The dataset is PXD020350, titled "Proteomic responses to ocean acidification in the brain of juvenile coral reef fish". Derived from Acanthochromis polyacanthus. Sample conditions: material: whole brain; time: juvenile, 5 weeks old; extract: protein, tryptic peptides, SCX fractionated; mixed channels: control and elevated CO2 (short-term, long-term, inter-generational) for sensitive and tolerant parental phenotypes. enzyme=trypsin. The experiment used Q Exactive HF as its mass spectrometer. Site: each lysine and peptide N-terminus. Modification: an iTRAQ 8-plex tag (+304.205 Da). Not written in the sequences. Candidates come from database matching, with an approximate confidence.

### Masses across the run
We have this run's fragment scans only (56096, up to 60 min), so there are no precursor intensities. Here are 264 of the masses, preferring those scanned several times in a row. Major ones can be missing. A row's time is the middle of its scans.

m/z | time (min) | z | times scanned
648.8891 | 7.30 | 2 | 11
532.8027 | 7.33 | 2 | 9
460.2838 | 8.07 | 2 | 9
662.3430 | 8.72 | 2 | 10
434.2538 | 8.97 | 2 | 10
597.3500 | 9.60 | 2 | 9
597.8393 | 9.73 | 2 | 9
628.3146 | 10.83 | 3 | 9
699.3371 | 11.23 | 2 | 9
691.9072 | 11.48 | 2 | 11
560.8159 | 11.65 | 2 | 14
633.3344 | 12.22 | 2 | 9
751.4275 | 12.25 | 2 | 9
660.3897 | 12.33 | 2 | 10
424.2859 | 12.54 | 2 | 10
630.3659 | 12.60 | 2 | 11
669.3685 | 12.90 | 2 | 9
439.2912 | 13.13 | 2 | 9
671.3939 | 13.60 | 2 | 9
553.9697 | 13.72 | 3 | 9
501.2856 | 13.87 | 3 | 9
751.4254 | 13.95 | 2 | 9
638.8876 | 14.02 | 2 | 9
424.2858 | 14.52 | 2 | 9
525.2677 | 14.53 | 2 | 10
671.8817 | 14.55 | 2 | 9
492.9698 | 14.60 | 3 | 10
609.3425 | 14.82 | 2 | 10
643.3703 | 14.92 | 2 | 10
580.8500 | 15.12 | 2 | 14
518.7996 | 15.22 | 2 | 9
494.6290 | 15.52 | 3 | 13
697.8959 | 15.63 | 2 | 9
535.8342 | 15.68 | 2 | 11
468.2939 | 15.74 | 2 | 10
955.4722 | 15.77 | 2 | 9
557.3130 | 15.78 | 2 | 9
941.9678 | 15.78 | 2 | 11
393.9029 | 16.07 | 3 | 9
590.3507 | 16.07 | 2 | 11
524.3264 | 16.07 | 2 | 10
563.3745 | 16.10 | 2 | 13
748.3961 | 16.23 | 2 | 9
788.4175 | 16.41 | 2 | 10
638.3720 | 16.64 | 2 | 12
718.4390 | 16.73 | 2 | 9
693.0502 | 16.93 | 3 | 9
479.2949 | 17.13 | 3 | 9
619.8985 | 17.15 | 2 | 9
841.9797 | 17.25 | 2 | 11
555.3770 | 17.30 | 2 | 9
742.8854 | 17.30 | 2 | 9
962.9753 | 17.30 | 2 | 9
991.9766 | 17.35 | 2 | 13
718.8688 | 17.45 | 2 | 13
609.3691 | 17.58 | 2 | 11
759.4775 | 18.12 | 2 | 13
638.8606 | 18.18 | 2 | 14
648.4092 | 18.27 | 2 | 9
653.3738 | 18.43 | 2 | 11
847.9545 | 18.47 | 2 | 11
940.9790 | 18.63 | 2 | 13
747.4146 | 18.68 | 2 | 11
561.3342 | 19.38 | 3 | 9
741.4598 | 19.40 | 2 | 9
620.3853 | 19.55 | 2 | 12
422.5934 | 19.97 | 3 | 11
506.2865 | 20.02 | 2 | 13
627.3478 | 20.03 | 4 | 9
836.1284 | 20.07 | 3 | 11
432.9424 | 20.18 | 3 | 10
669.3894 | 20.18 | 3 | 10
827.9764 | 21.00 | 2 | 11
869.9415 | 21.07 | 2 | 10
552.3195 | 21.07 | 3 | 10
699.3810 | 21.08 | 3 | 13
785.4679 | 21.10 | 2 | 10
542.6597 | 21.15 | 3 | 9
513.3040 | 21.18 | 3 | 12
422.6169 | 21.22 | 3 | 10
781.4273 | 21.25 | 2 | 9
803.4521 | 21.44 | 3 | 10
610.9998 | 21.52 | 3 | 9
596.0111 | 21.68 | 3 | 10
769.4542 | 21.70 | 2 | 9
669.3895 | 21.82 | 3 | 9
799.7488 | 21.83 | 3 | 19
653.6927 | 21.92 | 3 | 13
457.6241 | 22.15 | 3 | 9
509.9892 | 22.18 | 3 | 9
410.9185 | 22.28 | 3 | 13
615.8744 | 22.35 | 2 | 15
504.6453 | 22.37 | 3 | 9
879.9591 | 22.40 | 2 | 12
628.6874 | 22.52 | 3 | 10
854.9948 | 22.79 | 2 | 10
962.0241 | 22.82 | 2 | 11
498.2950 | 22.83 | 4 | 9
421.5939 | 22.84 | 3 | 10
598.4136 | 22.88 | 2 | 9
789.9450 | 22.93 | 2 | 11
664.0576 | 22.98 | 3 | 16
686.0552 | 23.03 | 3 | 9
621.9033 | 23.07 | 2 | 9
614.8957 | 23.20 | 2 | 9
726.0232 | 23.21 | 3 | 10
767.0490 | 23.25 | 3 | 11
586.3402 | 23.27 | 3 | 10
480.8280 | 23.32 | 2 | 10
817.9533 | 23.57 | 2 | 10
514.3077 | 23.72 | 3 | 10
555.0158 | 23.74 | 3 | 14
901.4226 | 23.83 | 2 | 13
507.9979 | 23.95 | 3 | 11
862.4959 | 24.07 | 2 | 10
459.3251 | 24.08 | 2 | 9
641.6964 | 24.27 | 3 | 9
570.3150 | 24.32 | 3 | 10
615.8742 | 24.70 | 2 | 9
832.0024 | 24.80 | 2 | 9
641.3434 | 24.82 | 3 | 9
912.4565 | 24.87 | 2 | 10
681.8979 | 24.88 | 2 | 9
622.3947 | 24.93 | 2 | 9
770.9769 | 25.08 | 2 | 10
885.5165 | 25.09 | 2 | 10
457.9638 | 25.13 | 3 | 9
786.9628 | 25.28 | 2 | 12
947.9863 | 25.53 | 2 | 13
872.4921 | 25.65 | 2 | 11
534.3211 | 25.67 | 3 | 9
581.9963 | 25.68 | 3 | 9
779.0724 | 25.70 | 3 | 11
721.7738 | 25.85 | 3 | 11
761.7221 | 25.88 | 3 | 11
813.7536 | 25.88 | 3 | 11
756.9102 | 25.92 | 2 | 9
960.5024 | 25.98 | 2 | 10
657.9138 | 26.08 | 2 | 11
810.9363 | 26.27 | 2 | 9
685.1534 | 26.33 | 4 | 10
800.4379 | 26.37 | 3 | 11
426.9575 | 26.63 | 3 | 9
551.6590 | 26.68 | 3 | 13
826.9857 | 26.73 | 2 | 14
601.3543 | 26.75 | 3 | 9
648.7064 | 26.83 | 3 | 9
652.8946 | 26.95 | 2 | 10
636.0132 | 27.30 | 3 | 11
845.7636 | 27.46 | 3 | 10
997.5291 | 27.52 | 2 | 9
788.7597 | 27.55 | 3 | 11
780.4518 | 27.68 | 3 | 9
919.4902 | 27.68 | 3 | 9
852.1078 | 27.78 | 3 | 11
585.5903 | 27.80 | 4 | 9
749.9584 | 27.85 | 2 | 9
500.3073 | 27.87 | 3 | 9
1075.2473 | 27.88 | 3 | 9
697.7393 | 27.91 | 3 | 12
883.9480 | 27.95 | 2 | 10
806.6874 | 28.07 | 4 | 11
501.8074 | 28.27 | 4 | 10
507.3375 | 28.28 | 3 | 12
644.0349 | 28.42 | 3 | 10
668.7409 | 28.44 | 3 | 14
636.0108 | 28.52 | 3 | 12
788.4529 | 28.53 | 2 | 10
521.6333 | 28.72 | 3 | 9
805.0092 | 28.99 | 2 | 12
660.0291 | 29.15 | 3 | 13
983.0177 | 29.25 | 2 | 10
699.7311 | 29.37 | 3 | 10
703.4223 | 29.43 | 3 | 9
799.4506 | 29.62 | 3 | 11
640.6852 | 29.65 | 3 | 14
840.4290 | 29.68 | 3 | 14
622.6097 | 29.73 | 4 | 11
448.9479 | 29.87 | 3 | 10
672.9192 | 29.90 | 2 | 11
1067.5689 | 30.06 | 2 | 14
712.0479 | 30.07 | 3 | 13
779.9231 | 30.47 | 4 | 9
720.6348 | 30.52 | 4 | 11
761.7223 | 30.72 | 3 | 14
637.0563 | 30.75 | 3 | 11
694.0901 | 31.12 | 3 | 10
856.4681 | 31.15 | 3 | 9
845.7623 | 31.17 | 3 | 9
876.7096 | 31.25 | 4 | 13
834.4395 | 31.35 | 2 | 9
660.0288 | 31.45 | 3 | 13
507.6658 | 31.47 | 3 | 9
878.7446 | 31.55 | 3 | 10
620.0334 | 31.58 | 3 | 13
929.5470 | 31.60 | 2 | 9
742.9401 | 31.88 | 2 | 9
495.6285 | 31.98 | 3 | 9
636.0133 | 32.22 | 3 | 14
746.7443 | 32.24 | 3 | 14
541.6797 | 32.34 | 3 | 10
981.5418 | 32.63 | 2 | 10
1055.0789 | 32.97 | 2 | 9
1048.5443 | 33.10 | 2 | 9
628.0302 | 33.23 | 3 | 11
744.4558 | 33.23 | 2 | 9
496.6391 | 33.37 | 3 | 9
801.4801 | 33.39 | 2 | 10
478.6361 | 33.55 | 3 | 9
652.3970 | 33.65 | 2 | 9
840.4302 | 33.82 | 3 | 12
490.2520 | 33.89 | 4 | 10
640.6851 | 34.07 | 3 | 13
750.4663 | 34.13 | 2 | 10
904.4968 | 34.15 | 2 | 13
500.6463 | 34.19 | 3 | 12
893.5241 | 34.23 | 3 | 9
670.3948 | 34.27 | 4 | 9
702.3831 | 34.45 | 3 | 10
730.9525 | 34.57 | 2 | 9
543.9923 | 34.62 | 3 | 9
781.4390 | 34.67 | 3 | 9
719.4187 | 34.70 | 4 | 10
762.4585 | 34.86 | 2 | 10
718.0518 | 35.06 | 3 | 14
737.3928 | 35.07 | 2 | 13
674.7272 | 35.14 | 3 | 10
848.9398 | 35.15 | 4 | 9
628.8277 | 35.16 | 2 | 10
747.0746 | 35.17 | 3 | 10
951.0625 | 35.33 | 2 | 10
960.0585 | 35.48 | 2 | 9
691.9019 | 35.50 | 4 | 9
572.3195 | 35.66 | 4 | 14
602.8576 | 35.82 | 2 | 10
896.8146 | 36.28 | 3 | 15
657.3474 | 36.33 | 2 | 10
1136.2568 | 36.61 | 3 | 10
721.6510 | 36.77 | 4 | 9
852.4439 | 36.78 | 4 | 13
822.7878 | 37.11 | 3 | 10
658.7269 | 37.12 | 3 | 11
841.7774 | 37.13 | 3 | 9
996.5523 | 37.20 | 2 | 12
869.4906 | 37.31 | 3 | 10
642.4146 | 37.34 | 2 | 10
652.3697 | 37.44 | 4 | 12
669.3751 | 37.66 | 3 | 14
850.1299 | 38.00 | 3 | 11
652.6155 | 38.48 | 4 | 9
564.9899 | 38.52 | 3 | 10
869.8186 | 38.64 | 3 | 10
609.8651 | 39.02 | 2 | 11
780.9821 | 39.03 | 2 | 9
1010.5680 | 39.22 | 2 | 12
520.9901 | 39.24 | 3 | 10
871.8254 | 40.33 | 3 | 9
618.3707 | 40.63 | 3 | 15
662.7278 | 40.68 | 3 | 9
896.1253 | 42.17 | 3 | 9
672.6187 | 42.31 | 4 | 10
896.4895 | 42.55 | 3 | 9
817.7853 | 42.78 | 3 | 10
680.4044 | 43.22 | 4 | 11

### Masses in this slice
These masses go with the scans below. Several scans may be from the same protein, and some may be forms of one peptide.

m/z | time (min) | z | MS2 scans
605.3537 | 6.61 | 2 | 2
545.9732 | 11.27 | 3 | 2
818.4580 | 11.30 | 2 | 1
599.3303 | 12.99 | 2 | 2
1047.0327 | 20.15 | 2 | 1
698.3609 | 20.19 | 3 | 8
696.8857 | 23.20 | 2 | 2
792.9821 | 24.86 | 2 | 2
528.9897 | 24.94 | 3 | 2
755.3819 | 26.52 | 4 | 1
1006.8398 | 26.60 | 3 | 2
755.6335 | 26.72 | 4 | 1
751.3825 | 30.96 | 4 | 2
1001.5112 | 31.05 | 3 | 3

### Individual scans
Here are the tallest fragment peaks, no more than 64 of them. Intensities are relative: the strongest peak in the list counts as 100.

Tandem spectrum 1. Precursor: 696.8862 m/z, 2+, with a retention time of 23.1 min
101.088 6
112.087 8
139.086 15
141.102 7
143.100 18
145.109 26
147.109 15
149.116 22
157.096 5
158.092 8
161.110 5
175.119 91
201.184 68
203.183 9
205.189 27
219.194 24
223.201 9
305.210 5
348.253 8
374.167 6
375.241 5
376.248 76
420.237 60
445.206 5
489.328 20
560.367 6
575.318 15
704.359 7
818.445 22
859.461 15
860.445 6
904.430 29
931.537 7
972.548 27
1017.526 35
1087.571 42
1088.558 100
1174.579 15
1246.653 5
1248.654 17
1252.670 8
Peak identities:
175.119 y1
376.248 b1
1017.526 y9
904.430 y8
818.445 b5
489.328 b2
575.318 y5
158.092 y1-NH3
112.087 Imm-R-NH3
348.253 a1
931.537 b6
704.359 y6
560.367 b3
374.167 y3-NH3
445.206 y4-NH3
305.210 cleaved tag
Top candidate: ALAEELASER
Posterior probability: 0.99
Protein: Betaine-homocysteine methyltransferase (A0A3Q1FD74)

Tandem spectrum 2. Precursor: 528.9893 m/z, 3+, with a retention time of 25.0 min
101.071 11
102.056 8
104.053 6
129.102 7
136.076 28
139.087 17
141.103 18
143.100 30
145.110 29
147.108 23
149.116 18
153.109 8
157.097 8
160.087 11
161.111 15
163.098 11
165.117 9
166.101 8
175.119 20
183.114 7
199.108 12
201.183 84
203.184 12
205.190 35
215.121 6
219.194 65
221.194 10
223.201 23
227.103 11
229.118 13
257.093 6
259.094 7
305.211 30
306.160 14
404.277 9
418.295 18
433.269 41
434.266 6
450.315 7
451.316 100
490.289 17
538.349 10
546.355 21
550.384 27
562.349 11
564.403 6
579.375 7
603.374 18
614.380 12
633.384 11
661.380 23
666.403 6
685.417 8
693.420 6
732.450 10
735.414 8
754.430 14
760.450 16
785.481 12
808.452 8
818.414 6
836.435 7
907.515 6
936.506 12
Peak identities:
451.316 y1
433.269 b1
305.211 cleaved tag
661.380 b3
546.355 b2
760.450 b4
101.071 Imm-Q
633.384 a3
562.349 y2-NH3
732.450 a4
579.375 y2
907.515 b5
Top candidate: QIDVFVQK
Posterior probability: 0.99
Protein: Betaine-homocysteine methyltransferase (A0A3Q1FD74)

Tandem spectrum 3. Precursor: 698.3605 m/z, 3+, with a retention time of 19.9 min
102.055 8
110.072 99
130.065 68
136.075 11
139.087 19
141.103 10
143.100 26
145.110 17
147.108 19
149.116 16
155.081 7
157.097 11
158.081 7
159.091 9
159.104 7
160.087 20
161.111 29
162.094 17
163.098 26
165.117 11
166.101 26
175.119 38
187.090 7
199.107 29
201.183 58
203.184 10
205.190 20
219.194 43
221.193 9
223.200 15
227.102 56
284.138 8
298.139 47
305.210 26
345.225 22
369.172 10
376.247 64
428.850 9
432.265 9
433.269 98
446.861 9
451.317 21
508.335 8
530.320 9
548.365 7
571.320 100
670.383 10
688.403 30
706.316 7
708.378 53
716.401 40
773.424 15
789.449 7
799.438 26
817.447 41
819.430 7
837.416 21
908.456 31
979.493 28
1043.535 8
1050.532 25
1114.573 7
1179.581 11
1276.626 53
Peak identities:
571.320 y5
110.072 Imm-H
433.269 b2
376.247 b1
227.102 internal PE
708.378 y6
1276.626 y12
298.139 internal PEA
817.447 b5
716.401 b4
175.119 y1
908.456 y8
688.403 a4
199.107 internal TP
979.493 y9
799.438 b5-H2O
305.210 cleaved tag
1050.532 y10
345.225 y3
837.416 y7
1179.581 y11
530.320 b3
159.091 Imm-W
284.138 internal PW
1043.535 b7
102.055 Imm-E
789.449 a5
155.081 internal GP
1114.573 b8
Top candidate: AGPWTPEAAAEHPEAVR
Posterior probability: 0.99
Protein: Betaine-homocysteine methyltransferase (A0A3Q1FD74)

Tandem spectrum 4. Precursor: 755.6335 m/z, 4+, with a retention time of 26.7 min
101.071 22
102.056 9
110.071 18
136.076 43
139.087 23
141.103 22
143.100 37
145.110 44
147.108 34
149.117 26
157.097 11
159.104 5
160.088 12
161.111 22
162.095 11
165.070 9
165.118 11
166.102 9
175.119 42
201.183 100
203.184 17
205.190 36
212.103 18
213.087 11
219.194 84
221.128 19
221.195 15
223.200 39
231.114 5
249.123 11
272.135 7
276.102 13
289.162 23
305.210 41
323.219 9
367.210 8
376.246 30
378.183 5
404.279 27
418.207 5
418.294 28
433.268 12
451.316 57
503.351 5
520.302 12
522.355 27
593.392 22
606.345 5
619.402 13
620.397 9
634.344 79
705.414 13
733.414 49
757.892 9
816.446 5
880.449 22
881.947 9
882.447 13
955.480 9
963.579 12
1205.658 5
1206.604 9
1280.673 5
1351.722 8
Peak identities:
634.344 b4
733.414 b5
136.076 Imm-Y
175.119 y1
305.210 cleaved tag
376.246 b1
289.162 y2
101.071 Imm-Q
880.449 b6
882.447 y12^2+i
705.414 a5
963.579 y5
433.268 b2
520.302 b3
102.056 Imm-E
881.947 y12^2
955.480 y13^2
757.892 y10^2
1351.722 y9
272.135 y2-NH3
418.207 y3
1280.673 y8
816.446 b6-CH4SO
Top candidate: AGSNVM(ox)QTFTFYASDDKLENR at M+1
Posterior probability: 0.98
Protein: Betaine-homocysteine methyltransferase (A0A3Q1FD74)

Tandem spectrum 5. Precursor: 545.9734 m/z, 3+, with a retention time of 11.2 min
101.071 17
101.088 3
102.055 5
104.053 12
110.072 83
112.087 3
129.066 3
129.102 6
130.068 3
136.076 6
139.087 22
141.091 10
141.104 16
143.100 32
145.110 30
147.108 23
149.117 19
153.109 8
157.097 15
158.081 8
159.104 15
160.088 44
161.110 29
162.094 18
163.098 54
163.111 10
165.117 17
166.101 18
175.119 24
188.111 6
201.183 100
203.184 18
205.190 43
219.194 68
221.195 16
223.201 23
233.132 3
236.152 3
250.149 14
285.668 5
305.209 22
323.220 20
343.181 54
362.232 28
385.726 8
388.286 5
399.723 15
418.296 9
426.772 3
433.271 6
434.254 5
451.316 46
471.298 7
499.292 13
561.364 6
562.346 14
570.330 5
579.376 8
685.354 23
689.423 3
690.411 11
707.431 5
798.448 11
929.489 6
Peak identities:
110.072 Imm-H
343.181 b4^2
451.316 y1
362.232 b1
685.354 b4
305.209 cleaved tag
101.071 Imm-Q
399.723 b5^2
562.346 y2-NH3
250.149 b2^2
499.292 b2
104.053 Imm-M
798.448 b5
690.411 y3-NH3
579.376 y2
471.298 a2
929.489 b6
561.364 y2-H2O
707.431 y3
570.330 b3
285.668 b3^2
689.423 y3-H2O
Top candidate: GHADLMQQK
Posterior probability: 0.99
Protein: Betaine-homocysteine methyltransferase (A0A3Q1FD74)

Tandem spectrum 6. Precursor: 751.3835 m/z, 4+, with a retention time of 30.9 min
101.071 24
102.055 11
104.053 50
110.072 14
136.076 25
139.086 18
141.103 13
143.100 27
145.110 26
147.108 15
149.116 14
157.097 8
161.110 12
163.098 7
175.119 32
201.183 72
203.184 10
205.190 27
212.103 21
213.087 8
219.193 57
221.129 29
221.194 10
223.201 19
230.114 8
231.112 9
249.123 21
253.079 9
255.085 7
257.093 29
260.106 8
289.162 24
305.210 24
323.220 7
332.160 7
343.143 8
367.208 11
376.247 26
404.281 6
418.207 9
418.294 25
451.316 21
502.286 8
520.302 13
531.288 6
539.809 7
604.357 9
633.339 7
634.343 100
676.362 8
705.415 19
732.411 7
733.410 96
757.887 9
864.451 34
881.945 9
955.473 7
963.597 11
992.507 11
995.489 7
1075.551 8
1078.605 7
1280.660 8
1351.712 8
Peak identities:
634.343 b4
733.410 b5
104.053 Imm-M
864.451 b6
175.119 y1
221.129 internal TF-CO
376.247 b1
136.076 Imm-Y
305.210 cleaved tag
289.162 y2
101.071 Imm-Q
249.123 internal TF
212.103 internal QT-H2O
705.415 a5
520.302 b3
963.597 y5
992.507 b7
102.055 Imm-E
231.112 internal TF-H2O
757.887 y10^2
418.207 y3
881.945 y12^2
260.106 internal MQ
1280.660 y8
1075.551 b8-H2O
230.114 internal QT
676.362 y9^2
502.286 b3-H2O
1351.712 y9
955.473 y13^2
539.809 y6^2
1078.605 y6
531.288 y4
Top candidate: AGSNVMQTFTFYASDDKLENR
Posterior probability: 0.99
Protein: Betaine-homocysteine methyltransferase (A0A3Q1FD74)

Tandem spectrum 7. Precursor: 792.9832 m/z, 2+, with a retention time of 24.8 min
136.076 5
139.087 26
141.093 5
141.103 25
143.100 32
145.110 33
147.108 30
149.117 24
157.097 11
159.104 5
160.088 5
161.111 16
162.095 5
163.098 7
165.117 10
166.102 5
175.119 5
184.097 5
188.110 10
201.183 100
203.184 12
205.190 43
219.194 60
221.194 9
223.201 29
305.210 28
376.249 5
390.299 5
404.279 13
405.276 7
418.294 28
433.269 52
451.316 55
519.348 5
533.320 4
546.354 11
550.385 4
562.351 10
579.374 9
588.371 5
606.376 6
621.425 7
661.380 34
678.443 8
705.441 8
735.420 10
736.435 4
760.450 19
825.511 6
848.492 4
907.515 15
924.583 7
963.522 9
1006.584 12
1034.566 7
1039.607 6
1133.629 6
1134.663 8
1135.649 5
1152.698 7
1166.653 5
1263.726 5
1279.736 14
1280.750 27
Same neutral mass as scan 2, in a different charge state and at about the same time. Shared peaks include that scan's b1, b2, b3, b4, b5, y1 and y2.
Peak identities:
451.316 y1
433.269 b1
661.380 b3
305.210 cleaved tag
760.450 b4
907.515 b5
1006.584 b6
546.354 b2
562.351 y2-NH3
579.374 y2
678.443 y3
405.276 a1
1152.698 y7
924.583 y5
1039.607 y6
825.511 y4
Top candidate: QIDVFVQK
Posterior probability: 0.99
Protein: Betaine-homocysteine methyltransferase (A0A3Q1FD74)
Probably co-isolated: LTSEIDAVK, charge 2, m/z 792.47; its peaks: y2 550.385, b3 606.376, y3 621.425, b4 735.420, b6 963.522, b7 1034.566, b8 1133.629, y8 1166.653

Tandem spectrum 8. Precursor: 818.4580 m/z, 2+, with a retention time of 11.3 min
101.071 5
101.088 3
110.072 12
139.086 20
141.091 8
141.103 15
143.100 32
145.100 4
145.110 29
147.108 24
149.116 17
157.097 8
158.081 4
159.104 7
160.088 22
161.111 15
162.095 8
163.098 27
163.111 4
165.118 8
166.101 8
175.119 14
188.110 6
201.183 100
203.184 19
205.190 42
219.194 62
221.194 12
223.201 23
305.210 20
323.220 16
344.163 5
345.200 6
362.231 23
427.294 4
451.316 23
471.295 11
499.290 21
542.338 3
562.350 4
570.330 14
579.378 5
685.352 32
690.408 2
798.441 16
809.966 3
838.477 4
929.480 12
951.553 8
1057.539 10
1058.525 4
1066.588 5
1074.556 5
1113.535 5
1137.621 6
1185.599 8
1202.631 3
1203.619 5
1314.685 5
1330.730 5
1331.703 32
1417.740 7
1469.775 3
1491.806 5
Same neutral mass as scan 5, in a different charge state and at about the same time. Recurring here: that scan's b1, b2, b3, b4, b5, b6, y1 and y2.
Peak identities:
685.352 b4
362.231 b1
451.316 y1
499.290 b2
305.210 cleaved tag
798.441 b5
570.330 b3
110.072 Imm-H
929.480 b6
471.295 a2
1057.539 b7
951.553 y5
1185.599 b8
1137.621 y7
1066.588 y6
101.071 Imm-Q
579.378 y2
838.477 y4
562.350 y2-NH3
542.338 a3
690.408 y3-NH3
Top candidate: GHADLMQQK
Posterior probability: 0.99
Protein: Betaine-homocysteine methyltransferase (A0A3Q1FD74)

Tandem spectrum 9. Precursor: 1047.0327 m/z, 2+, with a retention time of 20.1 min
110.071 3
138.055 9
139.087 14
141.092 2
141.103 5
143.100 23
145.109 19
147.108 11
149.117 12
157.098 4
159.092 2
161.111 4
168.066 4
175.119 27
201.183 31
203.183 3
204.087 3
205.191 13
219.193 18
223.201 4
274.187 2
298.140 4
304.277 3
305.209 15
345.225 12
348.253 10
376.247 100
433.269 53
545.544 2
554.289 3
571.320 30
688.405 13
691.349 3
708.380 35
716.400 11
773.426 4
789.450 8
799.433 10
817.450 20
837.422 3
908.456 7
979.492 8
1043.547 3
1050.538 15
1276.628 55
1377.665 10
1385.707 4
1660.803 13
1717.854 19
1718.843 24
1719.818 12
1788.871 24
Same neutral mass as scan 3, in a different charge state and at about the same time. The peaks in common include scan 3's y3, y5, y6, y7, y8, y9, y10 and y12.
Peak identities:
376.247 b1
1276.628 y12
433.269 b2
708.380 y6
571.320 y5
175.119 y1
1718.843 y16+i
817.450 b5
1717.854 y16
1050.538 y10
1660.803 y15
688.405 a4
345.225 y3
716.400 b4
348.253 a1
1377.665 y13
799.433 b5-H2O
979.492 y9
908.456 y8
298.140 internal PEA
1385.707 b11
837.422 y7
1043.547 b7
110.071 Imm-H
554.289 y5-NH3
691.349 y6-NH3
159.092 Imm-W
274.187 y2
Top candidate: AGPWTPEAAAEHPEAVR
Posterior probability: 0.99
Protein: Betaine-homocysteine methyltransferase (A0A3Q1FD74)

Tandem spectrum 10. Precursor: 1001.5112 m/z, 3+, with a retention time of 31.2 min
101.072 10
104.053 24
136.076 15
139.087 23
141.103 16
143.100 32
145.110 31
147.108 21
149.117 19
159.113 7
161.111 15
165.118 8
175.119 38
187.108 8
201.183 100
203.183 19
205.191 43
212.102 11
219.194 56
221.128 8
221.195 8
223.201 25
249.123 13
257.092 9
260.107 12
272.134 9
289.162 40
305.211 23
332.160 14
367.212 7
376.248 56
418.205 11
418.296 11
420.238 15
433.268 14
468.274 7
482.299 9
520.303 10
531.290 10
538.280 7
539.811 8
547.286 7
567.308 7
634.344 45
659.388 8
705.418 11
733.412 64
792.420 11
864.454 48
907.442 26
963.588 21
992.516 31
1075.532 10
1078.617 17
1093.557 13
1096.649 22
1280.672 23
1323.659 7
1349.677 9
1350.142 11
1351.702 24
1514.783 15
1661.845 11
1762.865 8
The same neutral mass as scan 6, in a different charge state and at about the same time. The peaks in common include scan 6's y2, y3, y4, y5, y6, y6^2, y8 and y9.
Peak identities:
733.412 b5
376.248 b1
864.454 b6
634.344 b4
289.162 y2
175.119 y1
992.516 b7
1351.702 y9
104.053 Imm-M
1280.672 y8
305.211 cleaved tag
963.588 y5
1078.617 y6
136.076 Imm-Y
1514.783 y10
433.268 b2
249.123 internal TF
1093.557 b8
260.107 internal MQ
418.205 y3
705.418 a5
1661.845 y11
101.072 Imm-Q
531.290 y4
520.303 b3
1075.532 b8-H2O
482.299 y5^2
272.134 y2-NH3
1762.865 y12
221.128 internal TF-CO
539.811 y6^2
1323.659 b10-H2O
Top candidate: AGSNVMQTFTFYASDDKLENR
Posterior probability: 0.99
Protein: Betaine-homocysteine methyltransferase (A0A3Q1FD74)

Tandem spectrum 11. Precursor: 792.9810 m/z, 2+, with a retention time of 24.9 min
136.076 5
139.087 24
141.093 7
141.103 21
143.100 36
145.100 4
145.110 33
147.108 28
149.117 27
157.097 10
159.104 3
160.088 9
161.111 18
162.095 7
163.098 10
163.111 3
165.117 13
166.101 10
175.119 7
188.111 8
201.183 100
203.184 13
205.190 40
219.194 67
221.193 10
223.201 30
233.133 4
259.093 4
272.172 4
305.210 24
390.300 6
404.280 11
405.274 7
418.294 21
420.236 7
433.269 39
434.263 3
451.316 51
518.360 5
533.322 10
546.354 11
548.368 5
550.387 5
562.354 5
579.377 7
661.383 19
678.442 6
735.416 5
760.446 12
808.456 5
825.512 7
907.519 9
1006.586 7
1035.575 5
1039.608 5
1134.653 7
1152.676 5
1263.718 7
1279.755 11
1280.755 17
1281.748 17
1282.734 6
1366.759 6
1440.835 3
The same neutral mass as scan 2, at another charge and at about the same time. Shared peaks include scan 2's b1, b2, b3, b4, b5, y1 and y2.
Peak identities:
451.316 y1
433.269 b1
305.210 cleaved tag
661.383 b3
760.446 b4
546.354 b2
907.519 b5
1006.586 b6
1134.653 b7
825.512 y4
579.377 y2
405.274 a1
678.442 y3
1039.608 y6
518.360 a2
1152.676 y7
562.354 y2-NH3
Top candidate: QIDVFVQK
Posterior probability: 0.99
Protein: Betaine-homocysteine methyltransferase (A0A3Q1FD74)

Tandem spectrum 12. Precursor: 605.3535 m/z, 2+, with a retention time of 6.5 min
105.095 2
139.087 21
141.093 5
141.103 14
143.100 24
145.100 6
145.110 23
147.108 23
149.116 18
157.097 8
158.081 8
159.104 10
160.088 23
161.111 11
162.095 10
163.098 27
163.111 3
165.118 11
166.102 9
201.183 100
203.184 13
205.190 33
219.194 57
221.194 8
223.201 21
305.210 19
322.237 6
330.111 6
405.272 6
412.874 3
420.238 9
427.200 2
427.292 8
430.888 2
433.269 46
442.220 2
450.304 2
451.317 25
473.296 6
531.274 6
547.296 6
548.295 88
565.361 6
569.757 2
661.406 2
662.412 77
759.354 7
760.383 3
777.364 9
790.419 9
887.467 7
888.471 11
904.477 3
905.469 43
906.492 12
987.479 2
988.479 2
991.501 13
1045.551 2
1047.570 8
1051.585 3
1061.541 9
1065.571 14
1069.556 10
Peak identities: -
Top candidate: unidentified

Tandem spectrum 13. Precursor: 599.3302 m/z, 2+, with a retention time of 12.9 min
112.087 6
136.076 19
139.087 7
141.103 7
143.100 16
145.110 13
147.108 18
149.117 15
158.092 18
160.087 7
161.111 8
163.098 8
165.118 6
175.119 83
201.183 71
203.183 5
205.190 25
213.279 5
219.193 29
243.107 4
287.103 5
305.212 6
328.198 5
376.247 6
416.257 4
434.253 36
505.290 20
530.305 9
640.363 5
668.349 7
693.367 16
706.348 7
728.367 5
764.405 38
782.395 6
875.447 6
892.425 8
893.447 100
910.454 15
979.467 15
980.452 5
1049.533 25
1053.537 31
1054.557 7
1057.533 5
Peak identities:
175.119 y1
764.405 y7
434.253 b1
505.290 b2
136.076 Imm-Y
158.092 y1-NH3
693.367 y6
910.454 b6
530.305 y5
668.349 b3
112.087 Imm-R-NH3
305.212 cleaved tag
782.395 b4
328.198 y3-NH3
640.363 a3
243.107 internal NAG
416.257 y4
Top candidate: EAYNAGIR
Posterior probability: 0.99
Protein: Betaine-homocysteine methyltransferase (A0A3Q1FD74)

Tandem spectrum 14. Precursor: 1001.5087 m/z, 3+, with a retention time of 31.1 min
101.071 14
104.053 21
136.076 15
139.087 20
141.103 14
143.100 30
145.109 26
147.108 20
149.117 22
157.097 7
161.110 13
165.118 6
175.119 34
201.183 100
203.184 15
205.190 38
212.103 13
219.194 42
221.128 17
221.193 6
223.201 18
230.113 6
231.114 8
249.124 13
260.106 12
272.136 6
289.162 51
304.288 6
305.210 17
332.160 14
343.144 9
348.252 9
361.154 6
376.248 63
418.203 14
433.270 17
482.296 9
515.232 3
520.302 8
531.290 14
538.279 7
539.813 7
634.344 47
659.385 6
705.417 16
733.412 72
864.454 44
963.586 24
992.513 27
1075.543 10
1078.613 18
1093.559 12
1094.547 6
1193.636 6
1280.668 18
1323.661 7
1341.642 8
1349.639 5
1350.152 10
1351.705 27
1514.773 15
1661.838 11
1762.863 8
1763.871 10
The same neutral mass as scan 6, in a different charge state and at about the same time. The peaks in common include scan 6's y2, y3, y4, y5, y6, y6^2, y8 and y9.
Peak identities:
733.412 b5
376.248 b1
289.162 y2
634.344 b4
864.454 b6
175.119 y1
992.513 b7
1351.705 y9
963.586 y5
104.053 Imm-M
1078.613 y6
1280.668 y8
305.210 cleaved tag
433.270 b2
221.128 internal TF-CO
705.417 a5
1514.773 y10
136.076 Imm-Y
418.203 y3
531.290 y4
101.071 Imm-Q
249.124 internal TF
212.103 internal QT-H2O
1093.559 b8
260.106 internal MQ
1661.838 y11
1075.543 b8-H2O
348.252 a1
343.144 internal MQT-H2O
482.296 y5^2
231.114 internal VM
520.302 b3
1323.661 b10-H2O
539.813 y6^2
1193.636 y7
361.154 internal MQT
230.113 internal QT
272.136 y2-NH3
Top candidate: AGSNVMQTFTFYASDDKLENR
Posterior probability: 0.99
Protein: Betaine-homocysteine methyltransferase (A0A3Q1FD74)

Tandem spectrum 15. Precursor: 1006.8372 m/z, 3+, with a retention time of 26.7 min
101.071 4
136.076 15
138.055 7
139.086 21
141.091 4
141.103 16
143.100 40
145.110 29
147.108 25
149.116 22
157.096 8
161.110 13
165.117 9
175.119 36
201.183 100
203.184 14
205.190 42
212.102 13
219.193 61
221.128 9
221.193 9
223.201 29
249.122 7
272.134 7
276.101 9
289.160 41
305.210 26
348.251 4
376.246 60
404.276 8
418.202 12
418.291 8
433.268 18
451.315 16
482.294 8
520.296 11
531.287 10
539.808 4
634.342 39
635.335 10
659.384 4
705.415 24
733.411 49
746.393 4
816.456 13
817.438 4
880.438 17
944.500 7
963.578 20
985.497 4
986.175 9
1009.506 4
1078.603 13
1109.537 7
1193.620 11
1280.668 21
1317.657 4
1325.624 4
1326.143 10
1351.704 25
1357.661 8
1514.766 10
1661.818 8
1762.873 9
Against scan 10, this peptide measures about 15.98 Da heavier. Shared peaks include scan 10's y5^2, y6, y6^2, y8, y9, y10, y11 and y12. Moved by the same mass: scan 10's b6 to 880.438, b8 to 1109.537.
Peak identities:
376.246 b1
733.411 b5
289.160 y2
634.342 b4
175.119 y1
305.210 cleaved tag
1351.704 y9
705.415 a5
1280.668 y8
963.578 y5
433.268 b2
880.438 b6
136.076 Imm-Y
1078.603 y6
418.202 y3
520.296 b3
1193.620 y7
531.287 y4
1514.766 y10
276.101 internal M(ox)Q
1762.873 y12
221.128 internal TF-CO
482.294 y5^2
1357.661 b10
1661.818 y11
272.134 y2-NH3
249.122 internal TF
944.500 b7-CH4SO
1109.537 b8
101.071 Imm-Q
985.497 prec-CH4SO^3
348.251 a1
539.808 y6^2
Top candidate: AGSNVM(ox)QTFTFYASDDKLENR
Posterior probability: 0.99
Protein: Betaine-homocysteine methyltransferase (A0A3Q1FD74)

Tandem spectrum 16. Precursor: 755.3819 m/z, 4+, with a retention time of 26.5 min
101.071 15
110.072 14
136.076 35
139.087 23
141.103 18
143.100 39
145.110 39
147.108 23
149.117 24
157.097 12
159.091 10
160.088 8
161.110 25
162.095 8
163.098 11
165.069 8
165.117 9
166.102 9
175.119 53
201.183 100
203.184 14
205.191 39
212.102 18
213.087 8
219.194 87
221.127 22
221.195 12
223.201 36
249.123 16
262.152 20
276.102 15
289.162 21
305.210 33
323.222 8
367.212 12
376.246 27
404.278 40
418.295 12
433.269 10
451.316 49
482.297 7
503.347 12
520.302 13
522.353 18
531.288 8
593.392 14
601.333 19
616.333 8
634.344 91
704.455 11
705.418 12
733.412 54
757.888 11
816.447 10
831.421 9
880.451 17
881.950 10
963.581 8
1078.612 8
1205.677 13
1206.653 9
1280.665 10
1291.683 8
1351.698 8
The same neutral mass as scan 15, at another charge and at about the same time. Recurring here: that scan's y1, y2, y4, y5, y5^2, y6, y8 and y9.
Peak identities:
634.344 b4
733.412 b5
175.119 y1
136.076 Imm-Y
305.210 cleaved tag
376.246 b1
289.162 y2
880.451 b6
101.071 Imm-Q
520.302 b3
705.418 a5
757.888 y10^2
433.269 b2
816.447 b6-CH4SO
881.950 y12^2
1280.665 y8
831.421 y11^2
1078.612 y6
531.288 y4
616.333 b4-H2O
963.581 y5
1351.698 y9
482.297 y5^2
Top candidate: AGSNVM(ox)QTFTFYASDDKLENR
Posterior probability: 0.99
Protein: Betaine-homocysteine methyltransferase (A0A3Q1FD74)

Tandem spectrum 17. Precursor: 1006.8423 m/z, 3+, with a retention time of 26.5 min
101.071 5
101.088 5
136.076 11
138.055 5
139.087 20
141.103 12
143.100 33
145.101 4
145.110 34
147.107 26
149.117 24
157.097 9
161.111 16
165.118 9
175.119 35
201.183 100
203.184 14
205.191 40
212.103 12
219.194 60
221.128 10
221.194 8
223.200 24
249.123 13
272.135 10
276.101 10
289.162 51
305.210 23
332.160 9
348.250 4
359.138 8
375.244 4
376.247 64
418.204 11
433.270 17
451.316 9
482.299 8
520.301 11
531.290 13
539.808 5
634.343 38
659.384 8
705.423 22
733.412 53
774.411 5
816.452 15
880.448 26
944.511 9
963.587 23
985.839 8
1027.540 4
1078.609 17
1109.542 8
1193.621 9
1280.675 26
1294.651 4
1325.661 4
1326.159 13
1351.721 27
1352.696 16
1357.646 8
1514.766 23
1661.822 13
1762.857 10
Same neutral mass as scan 16, at another charge and at about the same time. Recurring here: that scan's y1, y2, y4, y5, y5^2, y6, y8 and y9.
Peak identities:
376.247 b1
733.412 b5
289.162 y2
634.343 b4
175.119 y1
1351.721 y9
880.448 b6
1280.675 y8
963.587 y5
305.210 cleaved tag
1514.766 y10
1078.609 y6
433.270 b2
816.452 b6-CH4SO
1661.822 y11
531.290 y4
249.123 internal TF
418.204 y3
520.301 b3
136.076 Imm-Y
276.101 internal M(ox)Q
1762.857 y12
221.128 internal TF-CO
272.135 y2-NH3
1193.621 y7
944.511 b7-CH4SO
1109.542 b8
1357.646 b10
482.299 y5^2
539.808 y6^2
101.071 Imm-Q
348.250 a1
Top candidate: AGSNVM(ox)QTFTFYASDDKLENR
Posterior probability: 0.99
Protein: Betaine-homocysteine methyltransferase (A0A3Q1FD74)

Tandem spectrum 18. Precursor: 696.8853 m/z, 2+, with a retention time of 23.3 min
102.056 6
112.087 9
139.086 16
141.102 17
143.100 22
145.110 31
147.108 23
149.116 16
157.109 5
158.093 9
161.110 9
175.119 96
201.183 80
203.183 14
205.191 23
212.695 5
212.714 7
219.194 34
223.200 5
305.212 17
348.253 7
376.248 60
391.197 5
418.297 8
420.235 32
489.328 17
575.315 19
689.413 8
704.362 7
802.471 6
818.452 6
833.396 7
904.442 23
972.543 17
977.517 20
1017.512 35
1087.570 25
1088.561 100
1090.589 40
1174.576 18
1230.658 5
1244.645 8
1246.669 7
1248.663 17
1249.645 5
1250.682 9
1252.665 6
The same precursor as scan 1 and at about the same time. The peaks in common include scan 1's b1, b2, b5, y1, y5, y6, y8 and y9.
Peak identities:
175.119 y1
376.248 b1
1017.512 y9
904.442 y8
575.315 y5
305.212 cleaved tag
489.328 b2
112.087 Imm-R-NH3
158.093 y1-NH3
689.413 b4
833.396 y7
348.253 a1
704.362 y6
102.056 Imm-E
818.452 b5
391.197 y3
157.109 y1-H2O
Top candidate: ALAEELASER
Posterior probability: 0.99
Protein: Betaine-homocysteine methyltransferase (A0A3Q1FD74)

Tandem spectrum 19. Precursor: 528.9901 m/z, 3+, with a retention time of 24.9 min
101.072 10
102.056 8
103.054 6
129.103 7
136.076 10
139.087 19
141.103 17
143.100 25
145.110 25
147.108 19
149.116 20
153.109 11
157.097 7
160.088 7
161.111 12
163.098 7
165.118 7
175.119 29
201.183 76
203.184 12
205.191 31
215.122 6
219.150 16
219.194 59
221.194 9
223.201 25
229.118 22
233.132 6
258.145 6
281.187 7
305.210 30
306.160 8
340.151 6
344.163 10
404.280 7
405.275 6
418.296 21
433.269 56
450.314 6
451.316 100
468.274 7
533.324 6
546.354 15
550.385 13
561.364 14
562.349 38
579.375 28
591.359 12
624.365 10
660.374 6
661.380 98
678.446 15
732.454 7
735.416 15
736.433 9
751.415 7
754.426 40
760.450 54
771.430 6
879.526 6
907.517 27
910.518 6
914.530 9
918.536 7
Same neutral mass as scan 11, at another charge and at about the same time. Recurring here: scan 11's b1, b2, b3, b4, b5, y1, y2 and y3.
Peak identities:
451.316 y1
661.380 b3
433.269 b1
760.450 b4
562.349 y2-NH3
305.210 cleaved tag
579.375 y2
907.517 b5
678.446 y3
546.354 b2
561.364 y2-H2O
101.072 Imm-Q
732.454 a4
405.275 a1
879.526 a5
Top candidate: QIDVFVQK
Posterior probability: 0.99
Protein: Betaine-homocysteine methyltransferase (A0A3Q1FD74)

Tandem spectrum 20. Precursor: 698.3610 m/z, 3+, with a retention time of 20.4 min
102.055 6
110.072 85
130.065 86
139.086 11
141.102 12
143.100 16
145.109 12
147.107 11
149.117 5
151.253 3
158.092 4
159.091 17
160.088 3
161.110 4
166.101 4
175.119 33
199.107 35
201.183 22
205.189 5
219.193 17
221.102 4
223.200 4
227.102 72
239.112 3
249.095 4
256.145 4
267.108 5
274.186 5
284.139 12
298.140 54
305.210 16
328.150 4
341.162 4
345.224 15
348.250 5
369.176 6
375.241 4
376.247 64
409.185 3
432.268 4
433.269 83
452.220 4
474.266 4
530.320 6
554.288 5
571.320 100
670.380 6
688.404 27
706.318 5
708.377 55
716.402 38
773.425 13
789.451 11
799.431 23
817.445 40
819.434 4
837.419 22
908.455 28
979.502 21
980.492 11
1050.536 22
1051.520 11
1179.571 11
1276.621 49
The same precursor as scan 3. Shared peaks include scan 3's y5, y6, y7, y8, y9, y10, y11 and y12.
Peak identities:
571.320 y5
110.072 Imm-H
433.269 b2
227.102 internal PE
376.247 b1
708.377 y6
298.140 internal PEA
1276.621 y12
817.445 b5
716.402 b4
199.107 internal TP
175.119 y1
908.455 y8
688.404 a4
799.431 b5-H2O
837.419 y7
1050.536 y10
979.502 y9
159.091 Imm-W
305.210 cleaved tag
345.224 y3
284.139 internal PW
1179.571 y11
789.451 a5
369.176 internal PEAA
530.320 b3
102.055 Imm-E
554.288 y5-NH3
274.186 y2
348.250 a1
267.108 internal EH
256.145 internal PW-CO
158.092 y1-NH3
341.162 internal GPW
474.266 y4
328.150 internal TPE
239.112 internal EH-CO
Top candidate: AGPWTPEAAAEHPEAVR
Posterior probability: 0.99
Protein: Betaine-homocysteine methyltransferase (A0A3Q1FD74)

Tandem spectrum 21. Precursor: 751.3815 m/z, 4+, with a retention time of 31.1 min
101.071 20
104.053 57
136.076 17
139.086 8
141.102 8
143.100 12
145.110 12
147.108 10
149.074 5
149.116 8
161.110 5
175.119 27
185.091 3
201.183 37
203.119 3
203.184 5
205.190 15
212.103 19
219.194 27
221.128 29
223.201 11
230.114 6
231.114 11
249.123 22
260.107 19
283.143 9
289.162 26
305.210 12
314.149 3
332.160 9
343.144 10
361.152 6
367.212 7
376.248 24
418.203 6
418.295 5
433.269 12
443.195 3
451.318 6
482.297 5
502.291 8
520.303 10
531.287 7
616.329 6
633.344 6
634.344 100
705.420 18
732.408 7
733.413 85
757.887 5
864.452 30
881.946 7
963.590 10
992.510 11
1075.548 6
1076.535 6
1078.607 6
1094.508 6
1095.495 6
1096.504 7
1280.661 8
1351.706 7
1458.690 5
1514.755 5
Same neutral mass as scan 14, in a different charge state and at about the same time. The peaks in common include scan 14's y2, y3, y4, y5, y5^2, y6, y8 and y9.
Peak identities:
634.344 b4
733.413 b5
104.053 Imm-M
864.452 b6
221.128 internal TF-CO
175.119 y1
289.162 y2
376.248 b1
249.123 internal TF
101.071 Imm-Q
212.103 internal QT-H2O
260.107 internal MQ
705.420 a5
136.076 Imm-Y
305.210 cleaved tag
433.269 b2
992.510 b7
231.114 internal VM
963.590 y5
343.144 internal MQT-H2O
520.303 b3
1280.661 y8
502.291 b3-H2O
881.946 y12^2
531.287 y4
1351.706 y9
1075.548 b8-H2O
616.329 b4-H2O
418.203 y3
1076.535 b8-NH3
230.114 internal QT
361.152 internal MQT
1078.607 y6
482.297 y5^2
757.887 y10^2
203.119 internal VM-CO
Top candidate: AGSNVMQTFTFYASDDKLENR
Posterior probability: 0.99
Protein: Betaine-homocysteine methyltransferase (A0A3Q1FD74)

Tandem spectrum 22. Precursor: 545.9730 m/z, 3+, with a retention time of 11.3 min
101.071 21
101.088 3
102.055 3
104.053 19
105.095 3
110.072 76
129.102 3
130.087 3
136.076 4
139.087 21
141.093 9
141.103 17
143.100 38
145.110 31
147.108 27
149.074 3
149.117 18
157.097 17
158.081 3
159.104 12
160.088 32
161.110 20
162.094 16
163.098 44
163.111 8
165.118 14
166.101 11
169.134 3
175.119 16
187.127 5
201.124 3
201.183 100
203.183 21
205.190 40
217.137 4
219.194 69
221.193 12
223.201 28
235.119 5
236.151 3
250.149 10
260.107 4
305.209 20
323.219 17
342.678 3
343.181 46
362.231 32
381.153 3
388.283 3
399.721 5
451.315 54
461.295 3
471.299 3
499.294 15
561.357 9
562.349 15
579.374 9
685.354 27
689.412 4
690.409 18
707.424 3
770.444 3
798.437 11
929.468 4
Same precursor as scan 5 and at about the same time. Shared peaks include scan 5's b4, b4^2, b5, b5^2, b6, y1, y2 and y3.
Peak identities:
110.072 Imm-H
451.315 y1
343.181 b4^2
362.231 b1
685.354 b4
101.071 Imm-Q
305.209 cleaved tag
104.053 Imm-M
690.409 y3-NH3
499.294 b2
562.349 y2-NH3
798.437 b5
250.149 b2^2
579.374 y2
399.721 b5^2
929.468 b6
707.424 y3
471.299 a2
770.444 a5
Top candidate: GHADLMQQK
Posterior probability: 0.99
Protein: Betaine-homocysteine methyltransferase (A0A3Q1FD74)

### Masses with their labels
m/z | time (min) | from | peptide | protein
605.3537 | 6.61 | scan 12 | not assigned | -
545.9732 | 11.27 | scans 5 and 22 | GHADLMQQK | Betaine-homocysteine methyltransferase (A0A3Q1FD74)
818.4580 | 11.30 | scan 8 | GHADLMQQK | Betaine-homocysteine methyltransferase (A0A3Q1FD74)
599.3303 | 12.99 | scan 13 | EAYNAGIR | Betaine-homocysteine methyltransferase (A0A3Q1FD74)
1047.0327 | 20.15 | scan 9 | AGPWTPEAAAEHPEAVR | Betaine-homocysteine methyltransferase (A0A3Q1FD74)
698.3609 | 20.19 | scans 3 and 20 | AGPWTPEAAAEHPEAVR | Betaine-homocysteine methyltransferase (A0A3Q1FD74)
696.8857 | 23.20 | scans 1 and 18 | ALAEELASER | Betaine-homocysteine methyltransferase (A0A3Q1FD74)
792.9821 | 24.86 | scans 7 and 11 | QIDVFVQK | Betaine-homocysteine methyltransferase (A0A3Q1FD74)
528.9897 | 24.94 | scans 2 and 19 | QIDVFVQK | Betaine-homocysteine methyltransferase (A0A3Q1FD74)
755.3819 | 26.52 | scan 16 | AGSNVM(ox)QTFTFYASDDKLENR | Betaine-homocysteine methyltransferase (A0A3Q1FD74)
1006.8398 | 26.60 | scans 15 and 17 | AGSNVM(ox)QTFTFYASDDKLENR | Betaine-homocysteine methyltransferase (A0A3Q1FD74)
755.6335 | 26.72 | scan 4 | AGSNVM(ox)QTFTFYASDDKLENR at M+1 | Betaine-homocysteine methyltransferase (A0A3Q1FD74)
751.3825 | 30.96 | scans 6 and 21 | AGSNVMQTFTFYASDDKLENR | Betaine-homocysteine methyltransferase (A0A3Q1FD74)
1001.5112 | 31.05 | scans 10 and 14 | AGSNVMQTFTFYASDDKLENR | Betaine-homocysteine methyltransferase (A0A3Q1FD74)

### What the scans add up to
- Scans 1, 2, 3, 4, 5, 6, 7, 8, 9, 10, 11, 13, 14, 15, 16, 17, 18, 19, 20, 21 and 22: 6 peptides of Betaine-homocysteine methyltransferase (A0A3Q1FD74). These scans cover residues 62-78, 87-107, 163-170, 306-313, 328-337 and 397-405 of its 424 residues.